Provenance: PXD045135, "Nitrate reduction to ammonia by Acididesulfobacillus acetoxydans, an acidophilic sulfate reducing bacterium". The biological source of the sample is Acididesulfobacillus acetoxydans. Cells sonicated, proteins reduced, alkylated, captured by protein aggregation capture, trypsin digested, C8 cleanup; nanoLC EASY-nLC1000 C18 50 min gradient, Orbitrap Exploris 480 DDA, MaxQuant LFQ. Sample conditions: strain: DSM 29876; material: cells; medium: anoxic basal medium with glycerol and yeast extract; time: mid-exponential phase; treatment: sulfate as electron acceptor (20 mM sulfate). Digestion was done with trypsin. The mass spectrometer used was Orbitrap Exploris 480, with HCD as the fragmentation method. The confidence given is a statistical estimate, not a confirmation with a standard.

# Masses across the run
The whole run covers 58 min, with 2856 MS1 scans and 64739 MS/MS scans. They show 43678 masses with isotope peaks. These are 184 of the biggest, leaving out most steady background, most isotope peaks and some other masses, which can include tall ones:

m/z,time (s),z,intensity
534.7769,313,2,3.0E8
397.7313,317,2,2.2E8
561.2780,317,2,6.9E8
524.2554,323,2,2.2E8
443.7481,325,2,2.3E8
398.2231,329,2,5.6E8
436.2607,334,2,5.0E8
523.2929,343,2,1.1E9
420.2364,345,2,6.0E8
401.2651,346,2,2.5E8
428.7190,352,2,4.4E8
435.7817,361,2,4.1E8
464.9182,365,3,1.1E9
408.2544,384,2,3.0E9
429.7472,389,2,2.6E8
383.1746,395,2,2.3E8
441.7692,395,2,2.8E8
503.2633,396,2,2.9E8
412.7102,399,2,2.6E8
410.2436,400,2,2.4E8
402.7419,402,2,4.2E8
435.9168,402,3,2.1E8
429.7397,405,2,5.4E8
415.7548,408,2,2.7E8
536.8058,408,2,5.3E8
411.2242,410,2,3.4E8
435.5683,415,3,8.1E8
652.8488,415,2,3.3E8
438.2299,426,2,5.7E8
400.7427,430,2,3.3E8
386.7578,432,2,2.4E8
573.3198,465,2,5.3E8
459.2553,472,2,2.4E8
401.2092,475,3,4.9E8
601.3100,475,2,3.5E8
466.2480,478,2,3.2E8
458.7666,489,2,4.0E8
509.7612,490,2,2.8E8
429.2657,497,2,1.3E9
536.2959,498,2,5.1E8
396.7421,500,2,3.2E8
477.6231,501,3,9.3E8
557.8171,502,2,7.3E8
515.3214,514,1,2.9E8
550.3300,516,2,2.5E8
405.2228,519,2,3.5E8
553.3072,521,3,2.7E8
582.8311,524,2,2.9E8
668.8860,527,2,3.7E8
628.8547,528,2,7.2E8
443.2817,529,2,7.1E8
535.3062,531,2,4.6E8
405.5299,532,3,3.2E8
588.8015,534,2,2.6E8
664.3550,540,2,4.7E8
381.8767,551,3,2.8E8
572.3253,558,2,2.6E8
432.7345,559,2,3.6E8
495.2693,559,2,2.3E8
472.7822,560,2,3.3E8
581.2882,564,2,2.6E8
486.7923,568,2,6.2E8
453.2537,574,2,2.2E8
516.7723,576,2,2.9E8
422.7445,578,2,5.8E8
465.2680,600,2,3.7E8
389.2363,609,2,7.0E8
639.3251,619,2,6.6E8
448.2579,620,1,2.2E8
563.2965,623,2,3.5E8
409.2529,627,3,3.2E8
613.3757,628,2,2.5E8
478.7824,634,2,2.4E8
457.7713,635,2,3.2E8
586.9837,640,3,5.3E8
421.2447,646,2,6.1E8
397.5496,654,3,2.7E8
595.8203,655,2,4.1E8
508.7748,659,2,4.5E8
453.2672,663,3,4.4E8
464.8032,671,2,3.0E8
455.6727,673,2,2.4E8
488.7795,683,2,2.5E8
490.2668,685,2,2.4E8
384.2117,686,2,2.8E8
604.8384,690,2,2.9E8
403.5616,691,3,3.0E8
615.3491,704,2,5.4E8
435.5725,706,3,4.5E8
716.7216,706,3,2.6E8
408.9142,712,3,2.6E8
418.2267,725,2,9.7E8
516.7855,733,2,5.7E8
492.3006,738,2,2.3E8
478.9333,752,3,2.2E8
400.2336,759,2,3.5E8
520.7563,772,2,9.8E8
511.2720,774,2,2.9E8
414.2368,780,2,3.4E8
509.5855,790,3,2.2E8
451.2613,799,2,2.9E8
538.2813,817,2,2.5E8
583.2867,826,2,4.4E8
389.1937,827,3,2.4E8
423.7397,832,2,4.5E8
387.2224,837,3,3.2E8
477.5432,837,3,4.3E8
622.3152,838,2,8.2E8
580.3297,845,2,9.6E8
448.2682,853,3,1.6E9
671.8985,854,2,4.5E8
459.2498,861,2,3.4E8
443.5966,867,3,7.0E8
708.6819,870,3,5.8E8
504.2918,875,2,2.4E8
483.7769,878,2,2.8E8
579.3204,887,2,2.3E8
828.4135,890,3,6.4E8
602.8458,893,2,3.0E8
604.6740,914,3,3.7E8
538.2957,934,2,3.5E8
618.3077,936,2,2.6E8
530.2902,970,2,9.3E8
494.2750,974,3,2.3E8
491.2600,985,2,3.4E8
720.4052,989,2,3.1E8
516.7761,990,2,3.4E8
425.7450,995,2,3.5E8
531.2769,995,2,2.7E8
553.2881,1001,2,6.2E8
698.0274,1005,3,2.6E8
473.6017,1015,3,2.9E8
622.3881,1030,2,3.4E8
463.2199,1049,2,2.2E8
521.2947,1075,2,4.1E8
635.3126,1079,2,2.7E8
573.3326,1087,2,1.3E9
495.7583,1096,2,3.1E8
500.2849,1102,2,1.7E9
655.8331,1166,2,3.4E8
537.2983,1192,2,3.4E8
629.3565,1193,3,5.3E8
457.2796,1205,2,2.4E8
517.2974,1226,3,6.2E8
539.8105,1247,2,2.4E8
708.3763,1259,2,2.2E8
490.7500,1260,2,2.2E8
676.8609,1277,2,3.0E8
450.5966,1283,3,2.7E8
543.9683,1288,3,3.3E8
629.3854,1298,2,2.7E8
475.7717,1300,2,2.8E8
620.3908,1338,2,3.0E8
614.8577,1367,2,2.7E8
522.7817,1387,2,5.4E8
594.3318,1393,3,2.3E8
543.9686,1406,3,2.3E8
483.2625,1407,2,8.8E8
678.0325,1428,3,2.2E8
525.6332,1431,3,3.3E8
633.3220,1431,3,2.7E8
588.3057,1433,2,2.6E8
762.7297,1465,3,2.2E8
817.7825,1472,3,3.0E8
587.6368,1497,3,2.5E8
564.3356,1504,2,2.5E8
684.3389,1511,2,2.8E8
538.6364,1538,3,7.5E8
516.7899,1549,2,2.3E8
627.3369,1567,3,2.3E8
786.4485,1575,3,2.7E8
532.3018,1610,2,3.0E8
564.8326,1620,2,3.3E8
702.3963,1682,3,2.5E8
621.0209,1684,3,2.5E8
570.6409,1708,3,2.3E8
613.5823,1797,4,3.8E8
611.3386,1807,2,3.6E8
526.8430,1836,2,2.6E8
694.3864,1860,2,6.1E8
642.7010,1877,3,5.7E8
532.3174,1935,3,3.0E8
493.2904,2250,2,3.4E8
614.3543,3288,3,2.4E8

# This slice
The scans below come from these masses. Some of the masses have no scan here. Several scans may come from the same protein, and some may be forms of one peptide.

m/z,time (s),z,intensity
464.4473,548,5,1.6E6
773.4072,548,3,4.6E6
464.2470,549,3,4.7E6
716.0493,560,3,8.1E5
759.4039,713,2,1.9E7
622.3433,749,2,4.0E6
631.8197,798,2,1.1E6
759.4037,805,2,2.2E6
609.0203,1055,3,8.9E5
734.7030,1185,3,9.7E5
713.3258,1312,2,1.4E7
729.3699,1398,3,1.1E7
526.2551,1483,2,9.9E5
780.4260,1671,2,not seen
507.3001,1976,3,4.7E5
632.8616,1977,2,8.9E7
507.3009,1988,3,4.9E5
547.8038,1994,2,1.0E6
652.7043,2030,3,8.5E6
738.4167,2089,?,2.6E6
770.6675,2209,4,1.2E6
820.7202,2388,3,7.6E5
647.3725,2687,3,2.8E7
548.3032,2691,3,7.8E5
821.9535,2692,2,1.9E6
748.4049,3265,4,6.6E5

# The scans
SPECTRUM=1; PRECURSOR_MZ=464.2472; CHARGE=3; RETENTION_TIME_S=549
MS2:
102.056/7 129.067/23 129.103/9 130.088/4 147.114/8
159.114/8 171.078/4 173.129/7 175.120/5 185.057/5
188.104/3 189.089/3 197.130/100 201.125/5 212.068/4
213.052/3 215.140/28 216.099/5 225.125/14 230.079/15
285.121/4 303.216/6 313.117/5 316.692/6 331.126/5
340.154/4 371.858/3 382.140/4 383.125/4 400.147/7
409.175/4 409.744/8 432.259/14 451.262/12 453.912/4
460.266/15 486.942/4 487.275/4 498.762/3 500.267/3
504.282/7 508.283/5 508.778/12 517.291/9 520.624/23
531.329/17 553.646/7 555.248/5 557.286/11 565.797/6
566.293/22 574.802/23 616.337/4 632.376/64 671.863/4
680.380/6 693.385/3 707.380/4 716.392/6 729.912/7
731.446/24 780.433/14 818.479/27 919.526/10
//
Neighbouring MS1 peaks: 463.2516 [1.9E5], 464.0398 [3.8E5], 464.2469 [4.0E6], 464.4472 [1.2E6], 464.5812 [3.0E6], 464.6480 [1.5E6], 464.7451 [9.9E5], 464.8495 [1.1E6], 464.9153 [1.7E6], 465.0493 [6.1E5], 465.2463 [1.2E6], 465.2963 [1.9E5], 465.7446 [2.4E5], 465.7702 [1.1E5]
Fragment matches:
ion	m/z
y1 +K	147.114
y2 +R	303.216
y3 +E	432.259
y4 +V	531.329
y5 +T	632.376
y5^2+	316.692
y6 +V	731.446
y7 +S	818.479
y7^2+	409.744
y8 +T	919.526
y8^2+	460.266
y9^2+ +N	517.291
y10^2+ +D	574.802
y1-H2O	129.103
y1-NH3	130.088
y8-H2O^2+	451.262
y9-H2O^2+	508.283
y9-NH3^2+	508.778
y10-H2O^2+	565.797
y10-NH3^2+	566.293
b2-H2O	225.125
b3-H2O	340.154
b5-H2O	555.248
a1	102.056
a2	215.140
TS-H2O internal	171.078
VT-CO internal	173.129
NT-CO internal	188.104
TS internal	189.089
VT internal	201.125
NT internal	216.099
DN internal	230.079
DNT-H2O internal	313.117
DNT internal	331.126
Matches:
  EIDNTSVTVERK: 99%

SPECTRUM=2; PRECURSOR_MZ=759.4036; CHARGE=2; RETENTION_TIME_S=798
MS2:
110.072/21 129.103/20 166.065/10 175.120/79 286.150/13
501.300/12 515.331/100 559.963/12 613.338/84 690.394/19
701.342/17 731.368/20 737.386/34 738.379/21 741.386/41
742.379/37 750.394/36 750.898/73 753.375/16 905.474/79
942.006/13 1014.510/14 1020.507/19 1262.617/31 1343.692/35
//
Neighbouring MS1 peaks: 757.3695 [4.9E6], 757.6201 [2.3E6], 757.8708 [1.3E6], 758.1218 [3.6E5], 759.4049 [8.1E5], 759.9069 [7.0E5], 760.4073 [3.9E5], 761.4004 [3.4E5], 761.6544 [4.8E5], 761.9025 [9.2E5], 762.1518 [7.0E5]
Fragment matches:
ion	m/z
y1 +R	175.120
y6	690.394
y8 +NT	905.474
y9 +D	1020.507
y11 +EI	1262.617
b5	613.338
b9	1014.510
b12 +TVE	1343.692
y2-H2O	286.150
y12-NH3^2+	701.342
p-H2O^2+	750.394
p-NH3^2+	750.898
Matches:
  VREIDNTSVTVER: 90%

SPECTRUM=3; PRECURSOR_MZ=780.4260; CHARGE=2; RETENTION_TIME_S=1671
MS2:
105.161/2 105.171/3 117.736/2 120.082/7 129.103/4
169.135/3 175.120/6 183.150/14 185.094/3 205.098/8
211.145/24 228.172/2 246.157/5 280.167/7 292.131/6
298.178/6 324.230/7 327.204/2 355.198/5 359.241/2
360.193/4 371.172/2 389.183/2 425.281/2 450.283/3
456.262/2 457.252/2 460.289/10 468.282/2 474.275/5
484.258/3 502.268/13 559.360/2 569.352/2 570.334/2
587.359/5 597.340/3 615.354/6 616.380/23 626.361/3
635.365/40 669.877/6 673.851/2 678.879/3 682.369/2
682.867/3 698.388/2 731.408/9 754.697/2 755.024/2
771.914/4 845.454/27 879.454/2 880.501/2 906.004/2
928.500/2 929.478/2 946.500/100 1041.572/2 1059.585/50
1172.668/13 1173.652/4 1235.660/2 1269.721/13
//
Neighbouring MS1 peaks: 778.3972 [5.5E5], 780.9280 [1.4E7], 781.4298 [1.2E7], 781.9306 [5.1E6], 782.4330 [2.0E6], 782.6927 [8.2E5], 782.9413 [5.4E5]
Fragment matches: no assignments
Matches: unassigned
Seems to contain ions of: FGSPLITNDGVTIAR (2+), giving y1 175.120, b2 205.098, y2 246.157, b3 292.131, y3 359.241, b4 389.183, y4 460.289, b5 502.268, y5 559.360, b6 615.354, y6 616.380, y7 731.408, y9 946.500, y10 1059.585, y11 1172.668, y12 1269.721

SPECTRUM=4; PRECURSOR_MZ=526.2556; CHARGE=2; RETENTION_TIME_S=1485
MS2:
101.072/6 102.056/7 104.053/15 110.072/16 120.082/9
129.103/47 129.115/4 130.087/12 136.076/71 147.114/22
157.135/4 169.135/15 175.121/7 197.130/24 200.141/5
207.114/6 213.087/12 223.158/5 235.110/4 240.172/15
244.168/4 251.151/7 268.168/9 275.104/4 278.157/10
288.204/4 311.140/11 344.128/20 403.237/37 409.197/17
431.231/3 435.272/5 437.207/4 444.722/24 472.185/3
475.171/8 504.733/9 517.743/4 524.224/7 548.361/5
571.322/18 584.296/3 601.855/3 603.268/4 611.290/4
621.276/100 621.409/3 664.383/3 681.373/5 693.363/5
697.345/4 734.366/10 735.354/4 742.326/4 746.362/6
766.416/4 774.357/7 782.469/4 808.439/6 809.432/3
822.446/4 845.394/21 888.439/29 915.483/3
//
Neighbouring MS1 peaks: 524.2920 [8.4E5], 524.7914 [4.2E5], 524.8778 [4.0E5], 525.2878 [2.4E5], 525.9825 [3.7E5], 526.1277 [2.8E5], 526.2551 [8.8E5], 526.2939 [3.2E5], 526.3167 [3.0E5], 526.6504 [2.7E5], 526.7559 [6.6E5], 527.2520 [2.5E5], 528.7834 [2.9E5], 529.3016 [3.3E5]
Fragment matches:
ion	m/z
y1 +K	147.114
y2 +M	278.157
y3 +M	409.197
y4 +D	524.224
y5 +P	621.276
y5^2+	311.140
y6 +L	734.366
y8 +AT(-18.01)	888.439
y8^2+	444.722
b2 +YA	235.110
b4 +T(-18.01)L	431.231
b7 +PDM	774.357
y1-H2O	129.103
y1-NH3	130.087
y5-H2O	603.268
a2	207.114
a4	403.237
a7	746.362
p-NH3^2+	517.743
T(-18.01)L-CO internal	169.135
T(-18.01)L internal	197.130
PD internal	213.087
AT(-18.01)L internal	268.168
PDM internal	344.128
PDMM internal	475.171
imm M	104.053
imm Y	136.076
Matches:
  YAT(-18.01)LPDMMK: 90%

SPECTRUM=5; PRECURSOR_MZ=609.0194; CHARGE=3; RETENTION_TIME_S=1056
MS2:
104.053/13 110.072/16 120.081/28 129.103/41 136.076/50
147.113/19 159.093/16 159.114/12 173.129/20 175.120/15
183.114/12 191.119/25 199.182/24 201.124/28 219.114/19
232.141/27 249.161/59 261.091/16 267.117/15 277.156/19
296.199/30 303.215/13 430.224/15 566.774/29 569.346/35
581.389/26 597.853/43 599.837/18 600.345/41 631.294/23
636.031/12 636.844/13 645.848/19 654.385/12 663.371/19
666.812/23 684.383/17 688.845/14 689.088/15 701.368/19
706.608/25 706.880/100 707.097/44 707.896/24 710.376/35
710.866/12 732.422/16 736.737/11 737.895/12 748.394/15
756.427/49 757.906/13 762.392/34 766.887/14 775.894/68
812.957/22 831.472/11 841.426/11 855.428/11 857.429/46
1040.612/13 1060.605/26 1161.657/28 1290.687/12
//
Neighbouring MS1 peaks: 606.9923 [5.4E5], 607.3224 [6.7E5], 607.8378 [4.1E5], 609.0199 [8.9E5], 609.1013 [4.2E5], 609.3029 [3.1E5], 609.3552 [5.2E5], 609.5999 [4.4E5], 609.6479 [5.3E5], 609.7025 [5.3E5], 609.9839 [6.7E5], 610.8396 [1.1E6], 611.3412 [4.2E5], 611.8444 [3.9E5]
Fragment matches:
ion	m/z
y1 +K	147.113
y2 +R	303.215
y9	1040.612
y10^2+ +P	569.346
y11^2+ +G	597.853
y12^2+ +M	663.371
y13^2+ +S	706.880
y14^2+ +V	756.427
y15^2+ +I	812.957
b2 +VT	201.124
y1-H2O	129.103
b2-H2O	183.114
b3-H2O	296.199
a2	173.129
imm M	104.053
Matches:
  VTIVSMGPPQAKEALRK: 99%

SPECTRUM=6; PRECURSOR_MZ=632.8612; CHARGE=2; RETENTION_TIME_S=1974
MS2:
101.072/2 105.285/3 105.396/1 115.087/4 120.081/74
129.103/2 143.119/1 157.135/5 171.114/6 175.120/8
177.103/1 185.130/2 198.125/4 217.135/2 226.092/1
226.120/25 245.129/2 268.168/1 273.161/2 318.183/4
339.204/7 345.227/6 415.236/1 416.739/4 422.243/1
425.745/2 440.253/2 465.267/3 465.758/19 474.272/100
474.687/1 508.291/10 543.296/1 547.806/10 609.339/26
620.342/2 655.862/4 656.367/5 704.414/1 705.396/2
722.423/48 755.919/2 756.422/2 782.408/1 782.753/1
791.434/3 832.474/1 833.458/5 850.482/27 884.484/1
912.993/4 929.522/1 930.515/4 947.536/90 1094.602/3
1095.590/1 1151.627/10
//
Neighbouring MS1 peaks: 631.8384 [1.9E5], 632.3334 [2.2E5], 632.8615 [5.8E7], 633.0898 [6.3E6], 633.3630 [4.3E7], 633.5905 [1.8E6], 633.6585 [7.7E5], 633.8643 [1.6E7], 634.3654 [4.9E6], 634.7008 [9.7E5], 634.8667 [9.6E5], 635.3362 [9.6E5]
Fragment matches:
ion	m/z
y1 +R	175.120
y3 +GI	345.227
y4 +Y	508.291
y5 +T	609.339
y6 +L	722.423
y7 +Q	850.482
y7^2+	425.745
y8 +P	947.536
y8^2+	474.272
y9 +F	1094.602
y9^2+	547.806
y10 +G	1151.627
b2 +LG	171.114
b3 +F	318.183
b4 +P	415.236
b5 +Q	543.296
y6-H2O	704.414
y6-NH3	705.396
y7-H2O	832.474
y7-NH3	833.458
y7-H2O^2+	416.739
y8-H2O	929.522
y8-NH3	930.515
y8-H2O^2+	465.267
y8-NH3^2+	465.758
a2	143.119
PQ-CO internal	198.125
FP-CO internal	217.135
PQ internal	226.120
FP internal	245.129
PQL internal	339.204
PQLT internal	440.253
imm Q	101.072
imm F	120.081
Matches:
  LGFPQLTYGIR: 99%

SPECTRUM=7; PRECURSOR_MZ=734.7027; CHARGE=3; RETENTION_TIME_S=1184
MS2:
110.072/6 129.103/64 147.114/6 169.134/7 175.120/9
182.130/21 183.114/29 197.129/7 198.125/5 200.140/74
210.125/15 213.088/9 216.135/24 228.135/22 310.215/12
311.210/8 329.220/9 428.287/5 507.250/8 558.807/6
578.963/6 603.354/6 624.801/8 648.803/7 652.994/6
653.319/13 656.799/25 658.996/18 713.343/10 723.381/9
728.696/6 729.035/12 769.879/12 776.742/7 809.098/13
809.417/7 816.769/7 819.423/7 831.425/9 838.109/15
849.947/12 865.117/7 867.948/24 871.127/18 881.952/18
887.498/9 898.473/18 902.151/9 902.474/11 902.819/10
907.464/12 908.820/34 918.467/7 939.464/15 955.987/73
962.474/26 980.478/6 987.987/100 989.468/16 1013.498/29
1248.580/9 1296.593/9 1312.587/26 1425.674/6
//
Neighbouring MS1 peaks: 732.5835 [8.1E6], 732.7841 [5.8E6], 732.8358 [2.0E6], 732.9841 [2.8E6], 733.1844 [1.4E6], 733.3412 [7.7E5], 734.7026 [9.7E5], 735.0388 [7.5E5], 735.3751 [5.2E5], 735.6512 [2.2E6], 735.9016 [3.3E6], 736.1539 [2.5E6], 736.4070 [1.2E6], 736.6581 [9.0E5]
Fragment matches:
ion	m/z
y1 +R	175.120
y8	962.474
y12^2+	723.381
y14^2+ +SE	831.425
y15^2+ +T	881.952
y16^2+ +D	939.464
y17^2+ +P	987.987
y17^3+	658.996
b2 +QV	228.135
y15-CH4SO^2+	849.947
y16-CH4SO^2+	907.464
y17-CH4SO^2+	955.987
b2-H2O	210.125
a2	200.140
p-H2O^3+	728.696
p-NH3^3+	729.035
Matches:
  QVPDTSEVRIDPNTNTLM(+15.99)R: 90%

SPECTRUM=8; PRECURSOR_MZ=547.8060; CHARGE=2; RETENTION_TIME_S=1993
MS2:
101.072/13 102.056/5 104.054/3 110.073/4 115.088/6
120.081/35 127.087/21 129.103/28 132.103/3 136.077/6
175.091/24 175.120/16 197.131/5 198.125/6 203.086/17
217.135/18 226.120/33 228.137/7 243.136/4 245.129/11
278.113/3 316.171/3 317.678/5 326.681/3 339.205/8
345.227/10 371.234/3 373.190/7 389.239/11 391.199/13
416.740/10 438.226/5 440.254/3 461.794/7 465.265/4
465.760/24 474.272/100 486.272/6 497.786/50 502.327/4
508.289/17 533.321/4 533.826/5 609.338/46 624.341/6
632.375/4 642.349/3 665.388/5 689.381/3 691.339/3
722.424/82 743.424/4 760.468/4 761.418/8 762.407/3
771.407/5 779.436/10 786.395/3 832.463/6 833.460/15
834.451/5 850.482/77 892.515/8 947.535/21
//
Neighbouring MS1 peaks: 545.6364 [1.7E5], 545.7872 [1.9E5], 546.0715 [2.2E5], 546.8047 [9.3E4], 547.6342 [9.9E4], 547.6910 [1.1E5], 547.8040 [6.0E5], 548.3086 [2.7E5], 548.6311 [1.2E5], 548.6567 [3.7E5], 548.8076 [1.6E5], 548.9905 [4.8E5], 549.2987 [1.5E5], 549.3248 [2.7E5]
Against scan 6, this peptide measures about 170.11 Da lighter. Shared peaks include that scan's y1, y3, y4, y5, y6, y7, y8 and y8^2+. Shifted by that mass: that scan's b4 to 245.129 (b2 here), b5 to 373.190 (b3 here).
Fragment matches:
ion	m/z
y1 +R	175.120
y3 +GI	345.227
y4 +Y	508.289
y5 +T	609.338
y6 +L	722.424
y7 +Q	850.482
y8 +P	947.535
y8^2+	474.272
b2 +FP	245.129
b3 +Q	373.190
b4 +L	486.272
y7-H2O	832.463
y7-NH3	833.460
y7-H2O^2+	416.740
y8-H2O^2+	465.265
y8-NH3^2+	465.760
a2	217.135
PQ-CO internal	198.125
PQ internal	226.120
PQL internal	339.205
PQLT internal	440.254
imm Q	101.072
imm F	120.081
imm Y	136.077
Matches:
  FPQLTYGIR: 99%

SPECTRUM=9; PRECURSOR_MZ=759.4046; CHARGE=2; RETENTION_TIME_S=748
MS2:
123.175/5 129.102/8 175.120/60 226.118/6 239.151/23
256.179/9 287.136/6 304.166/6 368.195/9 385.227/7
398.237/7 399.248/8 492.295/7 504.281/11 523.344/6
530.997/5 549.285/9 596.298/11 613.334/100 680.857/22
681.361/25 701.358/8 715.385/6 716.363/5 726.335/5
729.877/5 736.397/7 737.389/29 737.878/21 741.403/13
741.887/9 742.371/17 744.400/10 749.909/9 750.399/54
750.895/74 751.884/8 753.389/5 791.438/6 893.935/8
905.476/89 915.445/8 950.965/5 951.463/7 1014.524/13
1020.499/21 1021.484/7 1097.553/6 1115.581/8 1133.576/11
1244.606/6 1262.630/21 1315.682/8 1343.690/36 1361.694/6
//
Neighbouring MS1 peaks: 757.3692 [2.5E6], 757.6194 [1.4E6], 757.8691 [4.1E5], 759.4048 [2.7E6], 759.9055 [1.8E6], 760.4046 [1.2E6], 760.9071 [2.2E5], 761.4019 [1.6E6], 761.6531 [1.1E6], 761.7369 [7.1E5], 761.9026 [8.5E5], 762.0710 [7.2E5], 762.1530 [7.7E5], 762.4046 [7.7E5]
Same precursor as scan 2. The peaks in common include that scan's b5, b9, b12, y1, y8, y9 and y11.
Fragment matches:
ion	m/z
y1 +R	175.120
y2 +E	304.166
y4 +TV	504.281
y7 +TSV	791.438
y8 +N	905.476
y9 +D	1020.499
y10 +I	1133.576
y11 +E	1262.630
b2 +VR	256.179
b3 +E	385.227
b5 +ID	613.334
b8 +NTS	915.445
b9 +V	1014.524
b10 +T	1115.581
b12 +VE	1343.690
y2-NH3	287.136
y11-H2O	1244.606
y12-NH3^2+	701.358
b2-NH3	239.151
b3-NH3	368.195
b5-NH3	596.298
b10-H2O	1097.553
b10-H2O^2+	549.285
p-H2O^2+	750.399
p-NH3^2+	750.895
Matches:
  VREIDNTSVTVER: 99%

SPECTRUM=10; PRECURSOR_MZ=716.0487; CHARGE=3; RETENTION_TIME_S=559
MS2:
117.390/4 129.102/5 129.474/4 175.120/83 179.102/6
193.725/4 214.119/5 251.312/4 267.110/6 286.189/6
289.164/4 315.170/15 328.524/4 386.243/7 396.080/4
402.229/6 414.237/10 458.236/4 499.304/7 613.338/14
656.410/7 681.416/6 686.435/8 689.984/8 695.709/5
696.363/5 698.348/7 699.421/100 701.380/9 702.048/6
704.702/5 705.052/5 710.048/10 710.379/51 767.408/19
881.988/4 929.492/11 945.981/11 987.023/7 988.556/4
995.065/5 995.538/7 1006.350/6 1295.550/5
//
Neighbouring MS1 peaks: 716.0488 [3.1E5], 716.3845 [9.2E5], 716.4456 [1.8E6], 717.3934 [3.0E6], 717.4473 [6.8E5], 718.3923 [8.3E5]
Fragment matches:
ion	m/z
y1 +R	175.120
y3 +GG	289.164
y7^2+	402.229
y13^2+	710.379
y14^2+ +N	767.408
y17^2+ +EID	945.981
b5	613.338
b8^2+ +NTS	458.236
b16^2+	929.492
y6-H2O^2+	315.170
y13-H2O^2+	701.380
p-H2O^3+	710.048
Matches:
  VREIDNTSVTVERKTEGGR: 90%

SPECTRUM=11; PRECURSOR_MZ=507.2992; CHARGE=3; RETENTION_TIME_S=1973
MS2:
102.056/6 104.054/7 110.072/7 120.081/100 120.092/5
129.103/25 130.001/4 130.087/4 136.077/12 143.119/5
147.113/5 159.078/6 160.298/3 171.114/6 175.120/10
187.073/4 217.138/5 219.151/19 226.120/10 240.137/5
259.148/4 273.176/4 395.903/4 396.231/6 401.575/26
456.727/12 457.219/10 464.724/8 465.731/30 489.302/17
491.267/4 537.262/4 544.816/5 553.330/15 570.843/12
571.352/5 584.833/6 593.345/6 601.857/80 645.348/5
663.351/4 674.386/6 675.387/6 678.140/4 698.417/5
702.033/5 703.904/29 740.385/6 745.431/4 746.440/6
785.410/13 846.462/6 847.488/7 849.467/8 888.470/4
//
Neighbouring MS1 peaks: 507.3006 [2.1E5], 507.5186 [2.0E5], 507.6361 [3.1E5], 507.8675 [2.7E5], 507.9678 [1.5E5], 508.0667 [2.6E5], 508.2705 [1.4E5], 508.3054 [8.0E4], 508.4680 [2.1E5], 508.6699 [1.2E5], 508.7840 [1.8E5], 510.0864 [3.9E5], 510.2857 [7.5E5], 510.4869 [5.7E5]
Against scan 6, this peptide measures about 255.17 Da heavier. Shared peaks include that scan's b2 and y1. Moved by the same mass, divided by the ion's charge: that scan's y7^2+ to 553.330 (y9^2+ here), y8^2+ to 601.857 (y10^2+ here), y9^2+ to 675.387 (y11^2+ here).
Fragment matches:
ion	m/z
y1 +R	175.120
y8^2+	489.302
y9^2+ +Q	553.330
y10^2+ +P	601.857
y10^3+	401.575
y11^2+ +F	675.387
y12^2+ +G	703.904
b2 +LG	171.114
y6-NH3	746.440
y7-NH3	847.488
y9-NH3^2+	544.816
y10-NH3^2+	593.345
a2	143.119
PQ internal	226.120
imm F	120.081
imm Y	136.077
Matches:
  LGFPQLTYGIRVR: 99%

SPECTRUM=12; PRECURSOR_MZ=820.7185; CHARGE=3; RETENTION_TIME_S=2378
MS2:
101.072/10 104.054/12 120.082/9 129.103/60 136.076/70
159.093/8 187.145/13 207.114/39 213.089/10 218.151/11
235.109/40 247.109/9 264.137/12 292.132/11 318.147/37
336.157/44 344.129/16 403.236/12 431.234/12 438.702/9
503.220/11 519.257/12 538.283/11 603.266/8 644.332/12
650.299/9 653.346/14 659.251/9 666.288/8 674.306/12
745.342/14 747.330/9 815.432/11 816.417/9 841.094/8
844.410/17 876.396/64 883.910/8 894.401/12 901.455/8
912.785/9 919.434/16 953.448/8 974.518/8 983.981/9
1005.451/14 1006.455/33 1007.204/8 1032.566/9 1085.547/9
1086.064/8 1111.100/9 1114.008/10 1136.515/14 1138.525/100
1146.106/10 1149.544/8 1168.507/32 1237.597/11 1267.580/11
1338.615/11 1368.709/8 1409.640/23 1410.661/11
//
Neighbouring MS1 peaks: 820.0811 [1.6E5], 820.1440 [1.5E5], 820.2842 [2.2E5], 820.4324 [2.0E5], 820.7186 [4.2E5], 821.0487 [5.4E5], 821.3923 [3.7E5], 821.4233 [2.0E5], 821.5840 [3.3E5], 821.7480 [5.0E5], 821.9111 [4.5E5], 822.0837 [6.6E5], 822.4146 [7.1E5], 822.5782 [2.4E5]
Fragment matches:
ion	m/z
y2 +AK	218.151
y4 +WD	519.257
y5 +M	650.299
y7 +PE	876.396
y7^2+	438.702
y8 +E	1005.451
y8^2+	503.220
y9 +Y	1168.507
y10 +V	1267.580
y11 +A	1338.615
y12 +A	1409.640
y17^2+	1006.455
b2 +YA	235.109
b3 +T	336.157
y1-H2O	129.103
b3-H2O	318.147
b4-H2O	431.234
a2	207.114
PD internal	213.089
PDM internal	344.129
PDMMK internal	603.266
PEMWD internal	659.251
PDMMKA internal	674.306
imm M	104.054
imm Y	136.076
imm W	159.093
Matches:
  YATLPDMMKAAVYEPEMWDAK: 99%

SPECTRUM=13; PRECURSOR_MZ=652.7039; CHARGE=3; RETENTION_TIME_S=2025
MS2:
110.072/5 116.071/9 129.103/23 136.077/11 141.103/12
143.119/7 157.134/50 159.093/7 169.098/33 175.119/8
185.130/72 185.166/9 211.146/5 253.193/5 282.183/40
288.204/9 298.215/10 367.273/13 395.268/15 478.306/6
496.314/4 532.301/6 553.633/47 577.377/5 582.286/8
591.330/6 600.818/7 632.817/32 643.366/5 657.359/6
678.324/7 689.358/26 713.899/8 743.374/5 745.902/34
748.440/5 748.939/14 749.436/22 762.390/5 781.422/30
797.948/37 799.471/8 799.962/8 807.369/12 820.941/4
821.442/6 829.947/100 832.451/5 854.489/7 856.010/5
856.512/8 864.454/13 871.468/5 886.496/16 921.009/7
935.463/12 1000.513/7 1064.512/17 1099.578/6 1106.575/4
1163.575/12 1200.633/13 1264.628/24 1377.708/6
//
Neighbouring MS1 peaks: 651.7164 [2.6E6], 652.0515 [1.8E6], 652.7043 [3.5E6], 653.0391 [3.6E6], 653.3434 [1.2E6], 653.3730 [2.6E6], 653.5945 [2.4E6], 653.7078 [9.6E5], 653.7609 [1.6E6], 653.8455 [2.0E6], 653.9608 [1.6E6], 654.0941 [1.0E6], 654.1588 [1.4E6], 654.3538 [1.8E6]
Fragment matches:
ion	m/z
y1 +R	175.119
y2 +L	288.204
y5 +M(+15.99)NE	678.324
y6 +E	807.369
y7 +K	935.463
y8 +E	1064.512
y9 +V	1163.575
y9^2+	582.286
y10 +T	1264.628
y10^2+	632.817
y11 +I	1377.708
y11^2+	689.358
y12^2+ +L	745.902
y13^2+ +A	781.422
y14^2+ +P	829.947
y14^3+	553.633
y15^2+ +L	886.496
y15^3+	591.330
b2 +AL	185.130
b3 +L	298.215
b4 +P	395.268
y6-CH4SO	743.374
y7-CH4SO	871.468
y8-CH4SO	1000.513
y9-CH4SO	1099.578
y10-CH4SO	1200.633
y10-CH4SO^2+	600.818
y11-CH4SO^2+	657.359
y12-CH4SO^2+	713.899
y14-CH4SO^2+	797.948
y14-H2O^2+	820.941
y14-NH3^2+	821.442
y15-CH4SO^2+	854.489
a2	157.134
a4	367.273
PA-CO internal	141.103
PA internal	169.098
LP internal	211.146
LPA internal	282.183
PALIT internal	496.314
Matches:
  ALLPALITVEKEM(+15.99)NELR: 99%

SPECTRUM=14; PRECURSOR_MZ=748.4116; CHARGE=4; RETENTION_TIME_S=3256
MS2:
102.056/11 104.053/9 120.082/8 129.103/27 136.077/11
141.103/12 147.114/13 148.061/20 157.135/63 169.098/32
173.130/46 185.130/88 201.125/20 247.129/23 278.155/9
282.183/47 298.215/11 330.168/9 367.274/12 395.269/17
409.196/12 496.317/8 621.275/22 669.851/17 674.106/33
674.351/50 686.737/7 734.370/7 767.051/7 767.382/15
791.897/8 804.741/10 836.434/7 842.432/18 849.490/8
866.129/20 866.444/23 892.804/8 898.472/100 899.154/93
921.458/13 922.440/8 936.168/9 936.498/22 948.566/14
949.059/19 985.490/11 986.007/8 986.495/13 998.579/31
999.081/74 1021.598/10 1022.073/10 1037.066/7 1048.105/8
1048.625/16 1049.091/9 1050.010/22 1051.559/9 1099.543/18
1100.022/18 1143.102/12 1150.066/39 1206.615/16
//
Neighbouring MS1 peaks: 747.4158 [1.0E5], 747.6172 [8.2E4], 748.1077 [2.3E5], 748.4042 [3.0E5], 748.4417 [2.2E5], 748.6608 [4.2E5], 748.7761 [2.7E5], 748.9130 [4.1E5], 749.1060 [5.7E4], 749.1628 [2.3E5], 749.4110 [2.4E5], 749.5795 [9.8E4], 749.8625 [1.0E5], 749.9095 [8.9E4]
Compared with scan 13, the neutral mass is about 1034.53 Da heavier. The peaks in common include scan 13's b2, b3 and b4. Shifted by that mass, divided by the ion's charge: scan 13's y9^2+ to 1099.543 (y18^2+ here), y10^2+ to 1150.066 (y19^2+ here), y11^2+ to 1206.615 (y20^2+ here), y14^3+ to 898.472 (y23^3+ here), y15^3+ to 936.168 (y24^3+ here).
Fragment matches:
ion	m/z
y1 +K	147.114
y2 +M	278.155
y3 +M	409.196
y5 +PD	621.275
y6 +L	734.370
y11^2+	669.851
y16^2+	985.490
y17^2+ +E	1050.010
y18^2+ +V	1099.543
y19^2+ +T	1150.066
y19^3+	767.051
y20^2+ +I	1206.615
y20^3+	804.741
y21^3+ +L	842.432
y22^3+ +A	866.129
y23^3+ +P	898.472
y23^4+	674.106
y24^3+ +L	936.168
b2 +AL	185.130
b3 +L	298.215
b4 +P	395.269
y1-H2O	129.103
a2	157.135
a4	367.274
LPA internal	282.183
TVE internal	330.168
PALIT internal	496.317
imm E	102.056
imm M	104.053
imm Y	136.077
y23^4+ isotope	674.351
y19^3+ isotope	767.382
y24^3+ isotope	936.498
Matches:
  ALLPALITVEKEMNELRYATLPDMMK: 90%

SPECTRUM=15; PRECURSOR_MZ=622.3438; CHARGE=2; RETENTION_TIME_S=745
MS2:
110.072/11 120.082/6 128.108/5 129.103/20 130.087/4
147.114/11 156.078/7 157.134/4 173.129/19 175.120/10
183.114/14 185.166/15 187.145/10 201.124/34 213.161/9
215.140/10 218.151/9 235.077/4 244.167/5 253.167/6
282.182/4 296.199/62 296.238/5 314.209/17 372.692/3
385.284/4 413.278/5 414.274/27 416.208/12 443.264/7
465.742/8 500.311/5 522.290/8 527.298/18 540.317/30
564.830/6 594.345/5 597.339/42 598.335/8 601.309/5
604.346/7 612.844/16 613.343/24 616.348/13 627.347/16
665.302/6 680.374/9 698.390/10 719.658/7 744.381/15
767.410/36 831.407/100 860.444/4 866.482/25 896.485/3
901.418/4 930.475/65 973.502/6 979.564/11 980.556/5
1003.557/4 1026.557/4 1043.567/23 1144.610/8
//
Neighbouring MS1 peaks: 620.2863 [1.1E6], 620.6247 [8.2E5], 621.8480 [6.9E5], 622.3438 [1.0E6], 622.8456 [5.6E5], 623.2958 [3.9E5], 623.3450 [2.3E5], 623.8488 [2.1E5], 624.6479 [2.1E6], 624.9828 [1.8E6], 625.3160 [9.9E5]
Against scan 5, this peptide measures about 581.36 Da lighter. The peaks in common include that scan's b2 and y1. Moved by the same mass, divided by the ion's charge: that scan's y12^2+ to 372.692 (y7^2+ here), y13^2+ to 416.208 (y8^2+ here), y14^2+ to 465.742 (y9^2+ here).
Fragment matches:
ion	m/z
y1 +K	147.114
y2 +A	218.151
y4 +PQ	443.264
y5 +P	540.317
y6 +G	597.339
y7 +M(+15.99)	744.381
y7^2+	372.692
y8 +S	831.407
y8^2+	416.208
y9 +V	930.475
y9^2+	465.742
y10 +I	1043.567
y10^2+	522.290
y11 +T	1144.610
b2 +VT	201.124
b3 +I	314.209
b4 +V	413.278
b5 +S	500.311
y1-H2O	129.103
y1-NH3	130.087
y7-CH4SO	680.374
y8-CH4SO	767.410
y9-CH4SO	866.482
y10-CH4SO	979.564
b2-H2O	183.114
b3-H2O	296.199
a2	173.129
a4	385.284
p-H2O^2+	613.343
IV-CO internal	185.166
TI-CO internal	187.145
IV internal	213.161
TI internal	215.140
SM(+15.99) internal	235.077
Matches:
  VTIVSM(+15.99)GPPQAK: 99%

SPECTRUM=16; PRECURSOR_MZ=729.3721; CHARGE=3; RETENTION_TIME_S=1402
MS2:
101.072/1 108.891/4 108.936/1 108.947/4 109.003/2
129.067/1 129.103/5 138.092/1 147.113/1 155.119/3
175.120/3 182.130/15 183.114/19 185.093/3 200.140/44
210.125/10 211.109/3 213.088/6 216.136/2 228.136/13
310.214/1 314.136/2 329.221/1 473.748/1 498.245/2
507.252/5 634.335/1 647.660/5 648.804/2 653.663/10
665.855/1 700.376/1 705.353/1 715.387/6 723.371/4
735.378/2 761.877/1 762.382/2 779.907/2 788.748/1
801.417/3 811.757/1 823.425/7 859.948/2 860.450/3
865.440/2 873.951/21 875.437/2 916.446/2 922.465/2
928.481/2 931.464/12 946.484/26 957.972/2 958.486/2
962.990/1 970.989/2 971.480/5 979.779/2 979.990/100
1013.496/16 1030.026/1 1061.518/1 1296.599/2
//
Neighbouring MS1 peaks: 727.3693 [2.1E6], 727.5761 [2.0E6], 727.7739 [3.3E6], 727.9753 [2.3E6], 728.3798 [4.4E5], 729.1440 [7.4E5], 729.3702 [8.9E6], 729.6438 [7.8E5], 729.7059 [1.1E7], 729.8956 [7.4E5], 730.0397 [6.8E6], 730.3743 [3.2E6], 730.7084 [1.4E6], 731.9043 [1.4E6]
Compared with scan 7, the neutral mass is about 15.99 Da lighter. Shared peaks include scan 7's b2 and y1. Shifted by that mass, divided by the ion's charge: scan 7's y8 to 946.484, y12^2+ to 715.387, y14^2+ to 823.425, y15^2+ to 873.951, y16^2+ to 931.464.
Fragment matches:
ion	m/z
y1 +R	175.120
y3^2+ +LM	210.125
y5 +NT	634.335
y6 +T	735.378
y8 +PN	946.484
y8^2+	473.748
y9 +D	1061.518
y11^2+ +RI	665.855
y12^2+ +V	715.387
y13^2+ +E	779.907
y14^2+ +S	823.425
y15^2+ +T	873.951
y16^2+ +D	931.464
y17^2+ +P	979.990
y17^3+	653.663
b2 +QV	228.136
y8-H2O	928.481
y15-NH3^2+	865.440
y16-H2O^2+	922.465
y17-H2O^2+	970.989
y17-NH3^2+	971.480
b2-NH3	211.109
b9-NH3^2+	498.245
b16-H2O^2+	875.437
a1	101.072
a2	200.140
p-H2O^3+	723.371
PD-CO internal	185.093
PD internal	213.088
PDT internal	314.136
Matches:
  QVPDTSEVRIDPNTNTLMR: 99%

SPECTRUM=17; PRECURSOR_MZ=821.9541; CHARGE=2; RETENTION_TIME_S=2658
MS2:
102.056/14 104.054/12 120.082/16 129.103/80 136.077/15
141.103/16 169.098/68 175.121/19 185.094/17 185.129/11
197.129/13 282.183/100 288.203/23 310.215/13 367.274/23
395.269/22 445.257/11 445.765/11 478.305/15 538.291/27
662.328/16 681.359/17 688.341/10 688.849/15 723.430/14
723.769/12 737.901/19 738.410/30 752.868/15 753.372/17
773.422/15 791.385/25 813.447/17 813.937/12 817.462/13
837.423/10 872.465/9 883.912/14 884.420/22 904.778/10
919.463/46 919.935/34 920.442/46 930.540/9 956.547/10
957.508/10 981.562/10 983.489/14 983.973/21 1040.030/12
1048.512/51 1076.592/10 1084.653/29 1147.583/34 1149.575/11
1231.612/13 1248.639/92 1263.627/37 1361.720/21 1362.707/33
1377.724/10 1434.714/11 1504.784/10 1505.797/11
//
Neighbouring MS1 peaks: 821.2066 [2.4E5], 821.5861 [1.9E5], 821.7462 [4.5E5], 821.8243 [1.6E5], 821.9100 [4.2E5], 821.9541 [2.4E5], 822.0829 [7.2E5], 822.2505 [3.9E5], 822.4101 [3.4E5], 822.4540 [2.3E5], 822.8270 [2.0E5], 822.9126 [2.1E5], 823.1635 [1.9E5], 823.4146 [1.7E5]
Fragment matches:
ion	m/z
y1 +R	175.121
y2 +L	288.203
y5 +MNE	662.328
y6 +E	791.385
y7 +K	919.463
y8 +E	1048.512
y9 +V	1147.583
y10 +T	1248.639
y11 +I	1361.720
y11^2+	681.359
y12^2+ +L	737.901
y13^2+ +A	773.422
b2 +PA	169.098
b3 +L	282.183
b4 +I	395.269
b9	981.562
y10-NH3	1231.612
b5-H2O	478.305
a2	141.103
a4	367.274
p-NH3^2+	813.447
AL internal	185.129
imm E	102.056
imm M	104.054
Matches:
  PALITVEKEMNELR: 99%

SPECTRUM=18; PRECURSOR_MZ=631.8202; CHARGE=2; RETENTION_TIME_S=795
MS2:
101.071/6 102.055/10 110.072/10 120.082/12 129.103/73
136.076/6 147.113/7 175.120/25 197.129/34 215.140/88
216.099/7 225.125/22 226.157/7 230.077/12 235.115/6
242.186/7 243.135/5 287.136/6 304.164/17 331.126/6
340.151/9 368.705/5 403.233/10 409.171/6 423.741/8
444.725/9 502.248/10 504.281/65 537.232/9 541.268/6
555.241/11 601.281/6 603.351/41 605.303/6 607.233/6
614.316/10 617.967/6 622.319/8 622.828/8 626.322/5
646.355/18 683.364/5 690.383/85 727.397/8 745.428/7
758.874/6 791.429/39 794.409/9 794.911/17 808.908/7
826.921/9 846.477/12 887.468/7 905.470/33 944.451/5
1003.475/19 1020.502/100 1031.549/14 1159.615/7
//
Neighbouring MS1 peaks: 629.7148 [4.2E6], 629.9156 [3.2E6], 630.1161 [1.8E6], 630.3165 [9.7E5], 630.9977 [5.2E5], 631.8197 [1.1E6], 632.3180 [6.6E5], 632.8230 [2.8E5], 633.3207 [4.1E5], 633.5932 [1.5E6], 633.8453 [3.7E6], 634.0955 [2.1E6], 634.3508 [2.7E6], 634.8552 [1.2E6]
Relative to scan 1, this peptide measures about 128.09 Da lighter. Moved by the same mass: that scan's y2 to 175.120 (y1 here), y3 to 304.164 (y2 here), y4 to 403.233 (y3 here), y5 to 504.281 (y4 here), y6 to 603.351 (y5 here).
Fragment matches:
ion	m/z
y1 +R	175.120
y2 +E	304.164
y3 +V	403.233
y4 +T	504.281
y5 +V	603.351
y6 +S	690.383
y7 +T	791.429
y8 +N	905.470
y9 +D	1020.502
b2 +EI	243.135
y2-NH3	287.136
y8-H2O	887.468
y8-NH3^2+	444.725
y9-NH3	1003.475
b2-H2O	225.125
b3-H2O	340.151
b5-H2O	555.241
a1	102.055
a2	215.140
NT internal	216.099
DN internal	230.077
DNT internal	331.126
Matches:
  EIDNTSVTVER: 99%

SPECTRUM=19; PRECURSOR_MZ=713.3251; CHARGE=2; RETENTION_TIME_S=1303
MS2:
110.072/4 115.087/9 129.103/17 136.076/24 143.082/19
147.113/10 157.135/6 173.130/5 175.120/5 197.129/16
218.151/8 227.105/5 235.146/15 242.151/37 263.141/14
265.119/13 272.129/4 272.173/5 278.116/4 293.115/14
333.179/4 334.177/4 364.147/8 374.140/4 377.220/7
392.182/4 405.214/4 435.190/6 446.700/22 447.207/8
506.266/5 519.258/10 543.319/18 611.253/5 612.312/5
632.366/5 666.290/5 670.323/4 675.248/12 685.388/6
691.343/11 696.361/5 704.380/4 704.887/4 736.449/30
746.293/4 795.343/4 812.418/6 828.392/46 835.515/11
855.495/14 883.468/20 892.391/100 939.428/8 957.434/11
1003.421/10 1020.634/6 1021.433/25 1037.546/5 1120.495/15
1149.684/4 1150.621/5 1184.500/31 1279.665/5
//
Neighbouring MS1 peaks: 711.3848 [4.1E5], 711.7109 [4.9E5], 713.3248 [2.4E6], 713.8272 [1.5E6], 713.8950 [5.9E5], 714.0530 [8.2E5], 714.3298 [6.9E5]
Fragment matches:
ion	m/z
y1 +K	147.113
y2 +A	218.151
y3 +D	333.179
y4 +W	519.258
y5 +M(+15.99)	666.290
y6 +E	795.343
y7 +P	892.391
y7^2+	446.700
y8 +E	1021.433
y9 +Y	1184.500
b2 +AA	143.082
b3 +V	242.151
b4 +Y	405.214
y1-H2O	129.103
y7-CH4SO	828.392
y8-CH4SO	957.434
y8-H2O	1003.421
y9-CH4SO	1120.495
a2	115.087
a4	377.220
EP internal	227.105
VY-CO internal	235.146
VY internal	263.141
YE-CO internal	265.119
YE internal	293.115
AVY internal	334.177
PEM(+15.99) internal	374.140
VYE internal	392.182
PEM(+15.99)WD internal	675.248
imm Y	136.076
Matches:
  AAVYEPEM(+15.99)WDAK: 99%

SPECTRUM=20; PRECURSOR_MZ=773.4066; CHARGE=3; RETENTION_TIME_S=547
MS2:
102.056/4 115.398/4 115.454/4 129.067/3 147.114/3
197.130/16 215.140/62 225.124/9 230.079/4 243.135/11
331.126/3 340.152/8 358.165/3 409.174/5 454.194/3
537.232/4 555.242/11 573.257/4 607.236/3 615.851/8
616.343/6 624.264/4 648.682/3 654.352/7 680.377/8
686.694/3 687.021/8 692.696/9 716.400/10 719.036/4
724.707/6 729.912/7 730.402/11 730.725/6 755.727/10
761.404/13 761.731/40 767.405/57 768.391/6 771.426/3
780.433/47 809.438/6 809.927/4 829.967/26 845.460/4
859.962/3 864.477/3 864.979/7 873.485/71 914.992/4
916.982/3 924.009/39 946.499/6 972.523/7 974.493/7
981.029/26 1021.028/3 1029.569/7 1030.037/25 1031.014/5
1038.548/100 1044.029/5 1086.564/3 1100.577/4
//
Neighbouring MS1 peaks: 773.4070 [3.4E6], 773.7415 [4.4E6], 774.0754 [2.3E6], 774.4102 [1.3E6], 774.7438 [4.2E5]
Relative to scan 1, this peptide measures about 927.48 Da heavier. Shared peaks include that scan's y1. Moved by the same mass, divided by the ion's charge: that scan's y5^2+ to 780.433 (y14^2+ here), y7^2+ to 873.485 (y16^2+ here), y8^2+ to 924.009 (y17^2+ here), y9^2+ to 981.029 (y18^2+ here), y10^2+ to 1038.548 (y19^2+ here).
Fragment matches:
ion	m/z
y1 +K	147.114
y7	716.400
y8 +E	845.460
y9 +T	946.499
y11^2+ +RK	615.851
y12^2+ +E	680.377
y13^2+ +V	729.912
y14^2+ +T	780.433
y15^2+ +V	829.967
y16^2+ +S	873.485
y17^2+ +T	924.009
y18^2+ +N	981.029
y18^3+	654.352
y19^2+ +D	1038.548
y19^3+	692.696
b2 +EI	243.135
b3 +D	358.165
b5 +NT	573.257
b20^2+	1086.564
y14-H2O^2+	771.426
y16-H2O^2+	864.477
y16-NH3^2+	864.979
y17-H2O^2+	914.992
y18-NH3^2+	972.523
y19-NH3^2+	1030.037
b2-H2O	225.124
b3-H2O	340.152
b4-H2O	454.194
b5-H2O	555.242
a1	102.056
a2	215.140
p-H2O^3+	767.405
DN internal	230.079
DNT internal	331.126
Matches:
  EIDNTSVTVERKTEGGREVAK: 99%

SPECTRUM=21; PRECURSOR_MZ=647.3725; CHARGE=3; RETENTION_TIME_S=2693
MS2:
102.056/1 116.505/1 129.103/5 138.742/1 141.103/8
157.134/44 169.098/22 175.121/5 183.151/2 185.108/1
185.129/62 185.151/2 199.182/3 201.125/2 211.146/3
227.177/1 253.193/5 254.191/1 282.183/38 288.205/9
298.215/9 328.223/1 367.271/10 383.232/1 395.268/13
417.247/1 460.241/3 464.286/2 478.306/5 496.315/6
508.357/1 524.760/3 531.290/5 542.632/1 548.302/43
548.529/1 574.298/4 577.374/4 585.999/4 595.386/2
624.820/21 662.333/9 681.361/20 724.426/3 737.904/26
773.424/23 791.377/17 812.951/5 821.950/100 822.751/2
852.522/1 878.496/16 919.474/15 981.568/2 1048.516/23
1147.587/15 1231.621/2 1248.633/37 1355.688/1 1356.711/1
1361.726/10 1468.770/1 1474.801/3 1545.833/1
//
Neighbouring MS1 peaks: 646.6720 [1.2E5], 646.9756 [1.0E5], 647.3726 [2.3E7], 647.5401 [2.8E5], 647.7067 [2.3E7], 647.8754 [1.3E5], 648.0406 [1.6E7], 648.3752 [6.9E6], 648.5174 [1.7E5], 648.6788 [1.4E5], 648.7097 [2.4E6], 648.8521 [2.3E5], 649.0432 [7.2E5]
Relative to scan 13, the neutral mass is about 15.99 Da lighter. Recurring here: scan 13's b2, b3, b4, y1 and y2. Moved by the same mass: that scan's y5 to 662.333, y6 to 791.377, y7 to 919.474, y8 to 1048.516, y9 to 1147.587.
Fragment matches:
ion	m/z
y1 +R	175.121
y2 +L	288.205
y3 +E	417.247
y4 +N	531.290
y5 +M	662.333
y6 +E	791.377
y7 +K	919.474
y7^2+	460.241
y8 +E	1048.516
y8^2+	524.760
y9 +V	1147.587
y9^2+	574.298
y10 +T	1248.633
y10^2+	624.820
y11 +I	1361.726
y11^2+	681.361
y12 +L	1474.801
y12^2+	737.904
y13 +A	1545.833
y13^2+	773.424
y14^2+ +P	821.950
y14^3+	548.302
y15^2+ +L	878.496
y15^3+	585.999
b2 +AL	185.129
b3 +L	298.215
b4 +P	395.268
y14-H2O^2+	812.951
a2	157.134
a4	367.271
PA-CO internal	141.103
PA internal	169.098
LP-CO internal	183.151
LL-CO internal	199.182
TV internal	201.125
LP internal	211.146
LL internal	227.177
LPA internal	282.183
LIT internal	328.223
PALIT internal	496.315
PALITV internal	595.386
imm E	102.056
Matches:
  ALLPALITVEKEMNELR: 99%

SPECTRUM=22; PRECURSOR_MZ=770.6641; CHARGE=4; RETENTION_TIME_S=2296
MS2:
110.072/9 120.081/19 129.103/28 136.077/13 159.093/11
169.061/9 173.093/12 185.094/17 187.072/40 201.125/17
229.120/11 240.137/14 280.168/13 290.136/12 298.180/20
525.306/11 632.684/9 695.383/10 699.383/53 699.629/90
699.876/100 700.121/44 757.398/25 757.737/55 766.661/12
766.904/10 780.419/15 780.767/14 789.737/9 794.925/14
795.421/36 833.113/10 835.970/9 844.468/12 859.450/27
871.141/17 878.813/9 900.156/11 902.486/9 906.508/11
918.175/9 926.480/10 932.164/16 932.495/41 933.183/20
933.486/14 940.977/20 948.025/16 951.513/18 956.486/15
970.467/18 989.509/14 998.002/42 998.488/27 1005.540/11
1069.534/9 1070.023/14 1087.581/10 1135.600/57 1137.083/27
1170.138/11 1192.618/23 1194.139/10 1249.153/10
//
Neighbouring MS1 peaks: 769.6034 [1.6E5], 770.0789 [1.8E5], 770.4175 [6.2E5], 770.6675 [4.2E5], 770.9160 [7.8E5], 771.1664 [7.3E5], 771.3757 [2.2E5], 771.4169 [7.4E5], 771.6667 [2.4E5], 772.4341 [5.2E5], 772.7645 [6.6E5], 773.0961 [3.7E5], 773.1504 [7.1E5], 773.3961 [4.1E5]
Fragment matches:
ion	m/z
y17^2+	948.025
y18^2+ +D	1005.540
y20^2+ +PY	1135.600
y20^3+	757.398
y21^2+ +N	1192.618
y21^3+	795.421
y22^2+ +I	1249.153
y22^3+	833.113
y25^3+ +PSI	932.164
b2 +EG	187.072
y1-H2O	129.103
b2-H2O	169.061
PSI-H2O internal	280.168
PSI internal	298.180
PSIIN internal	525.306
imm H	110.072
imm Y	136.077
y20^3+ isotope	757.737
y25^3+ isotope	932.495
Matches:
  EGVPSIINPYDAHALEEAIRLRDKMGGK: 90%

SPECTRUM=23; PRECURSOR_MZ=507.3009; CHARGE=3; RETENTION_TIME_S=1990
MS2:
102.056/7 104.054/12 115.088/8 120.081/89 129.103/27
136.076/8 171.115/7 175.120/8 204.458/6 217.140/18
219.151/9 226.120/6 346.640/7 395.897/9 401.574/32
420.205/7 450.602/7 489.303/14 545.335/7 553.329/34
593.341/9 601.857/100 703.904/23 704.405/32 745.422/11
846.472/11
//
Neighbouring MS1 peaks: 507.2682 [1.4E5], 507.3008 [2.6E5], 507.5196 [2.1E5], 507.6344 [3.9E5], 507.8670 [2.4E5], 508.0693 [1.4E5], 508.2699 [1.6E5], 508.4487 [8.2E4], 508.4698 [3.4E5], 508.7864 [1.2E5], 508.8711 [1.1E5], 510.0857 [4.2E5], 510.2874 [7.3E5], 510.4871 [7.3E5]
Same precursor as scan 11 and at about the same time. Shared peaks include that scan's b2, y1, y8^2+, y9^2+, y10^2+, y10^3+ and y12^2+.
Fragment matches:
ion	m/z
y1 +R	175.120
y8^2+	489.303
y9^2+ +Q	553.329
y10^2+ +P	601.857
y10^3+	401.574
y12^2+ +GF	703.904
b2 +LG	171.115
y10-NH3^2+	593.341
PQ internal	226.120
imm F	120.081
imm Y	136.076
y12^2+ isotope	704.405
Matches:
  LGFPQLTYGIRVR: 99%

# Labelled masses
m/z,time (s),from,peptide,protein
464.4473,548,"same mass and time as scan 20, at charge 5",EIDNTSVTVERKTEGGREVAK,Electron transfer flavoprotein small subunit (A0A8S0WZA0)
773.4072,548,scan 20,EIDNTSVTVERKTEGGREVAK,Electron transfer flavoprotein small subunit (A0A8S0WZA0)
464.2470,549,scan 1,EIDNTSVTVERK,Electron transfer flavoprotein small subunit (A0A8S0WZA0)
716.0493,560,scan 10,VREIDNTSVTVERKTEGGR,Electron transfer flavoprotein small subunit (A0A8S0WZA0)
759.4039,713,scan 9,VREIDNTSVTVER,Electron transfer flavoprotein small subunit (A0A8S0WZA0)
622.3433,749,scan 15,VTIVSM(+15.99)GPPQAK,Electron transfer flavoprotein small subunit (A0A8S0WZA0)
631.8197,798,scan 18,EIDNTSVTVER,Electron transfer flavoprotein small subunit (A0A8S0WZA0)
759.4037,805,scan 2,VREIDNTSVTVER,Electron transfer flavoprotein small subunit (A0A8S0WZA0)
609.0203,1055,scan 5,VTIVSMGPPQAKEALRK,Electron transfer flavoprotein small subunit (A0A8S0WZA0)
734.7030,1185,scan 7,QVPDTSEVRIDPNTNTLM(+15.99)R,Electron transfer flavoprotein small subunit (A0A8S0WZA0)
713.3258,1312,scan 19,AAVYEPEM(+15.99)WDAK,Electron transfer flavoprotein small subunit (A0A8S0WZA0)
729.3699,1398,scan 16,QVPDTSEVRIDPNTNTLMR,Electron transfer flavoprotein small subunit (A0A8S0WZA0)
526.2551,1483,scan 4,YAT(-18.01)LPDMMK,Electron transfer flavoprotein small subunit (A0A8S0WZA0)
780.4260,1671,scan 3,unknown,-
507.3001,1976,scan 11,LGFPQLTYGIRVR,Electron transfer flavoprotein small subunit (A0A8S0WZA0)
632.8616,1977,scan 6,LGFPQLTYGIR,Electron transfer flavoprotein small subunit (A0A8S0WZA0)
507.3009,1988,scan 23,LGFPQLTYGIRVR,Electron transfer flavoprotein small subunit (A0A8S0WZA0)
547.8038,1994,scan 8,FPQLTYGIR,Electron transfer flavoprotein small subunit (A0A8S0WZA0)
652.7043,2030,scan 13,ALLPALITVEKEM(+15.99)NELR,Electron transfer flavoprotein small subunit (A0A8S0WZA0)
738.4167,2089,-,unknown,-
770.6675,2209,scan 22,EGVPSIINPYDAHALEEAIRLRDKMGGK,Electron transfer flavoprotein small subunit (A0A8S0WZA0)
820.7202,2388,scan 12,YATLPDMMKAAVYEPEMWDAK,Electron transfer flavoprotein small subunit (A0A8S0WZA0)
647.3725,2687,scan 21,ALLPALITVEKEMNELR,Electron transfer flavoprotein small subunit (A0A8S0WZA0)
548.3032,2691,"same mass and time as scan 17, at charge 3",PALITVEKEMNELR,Electron transfer flavoprotein small subunit (A0A8S0WZA0)
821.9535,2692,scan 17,PALITVEKEMNELR,Electron transfer flavoprotein small subunit (A0A8S0WZA0)
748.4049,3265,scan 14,ALLPALITVEKEMNELRYATLPDMMK,Electron transfer flavoprotein small subunit (A0A8S0WZA0)

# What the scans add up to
- Scans 1, 2, 4, 5, 6, 7, 8, 9, 10, 11, 12, 13, 14, 15, 16, 17, 18, 19, 20, 21, 22 and 23: 18 peptides of Electron transfer flavoprotein small subunit (DEACI_2541, A0A8S0WZA0). These scans cover residues 9-72 and 139-210 of its 277 residues.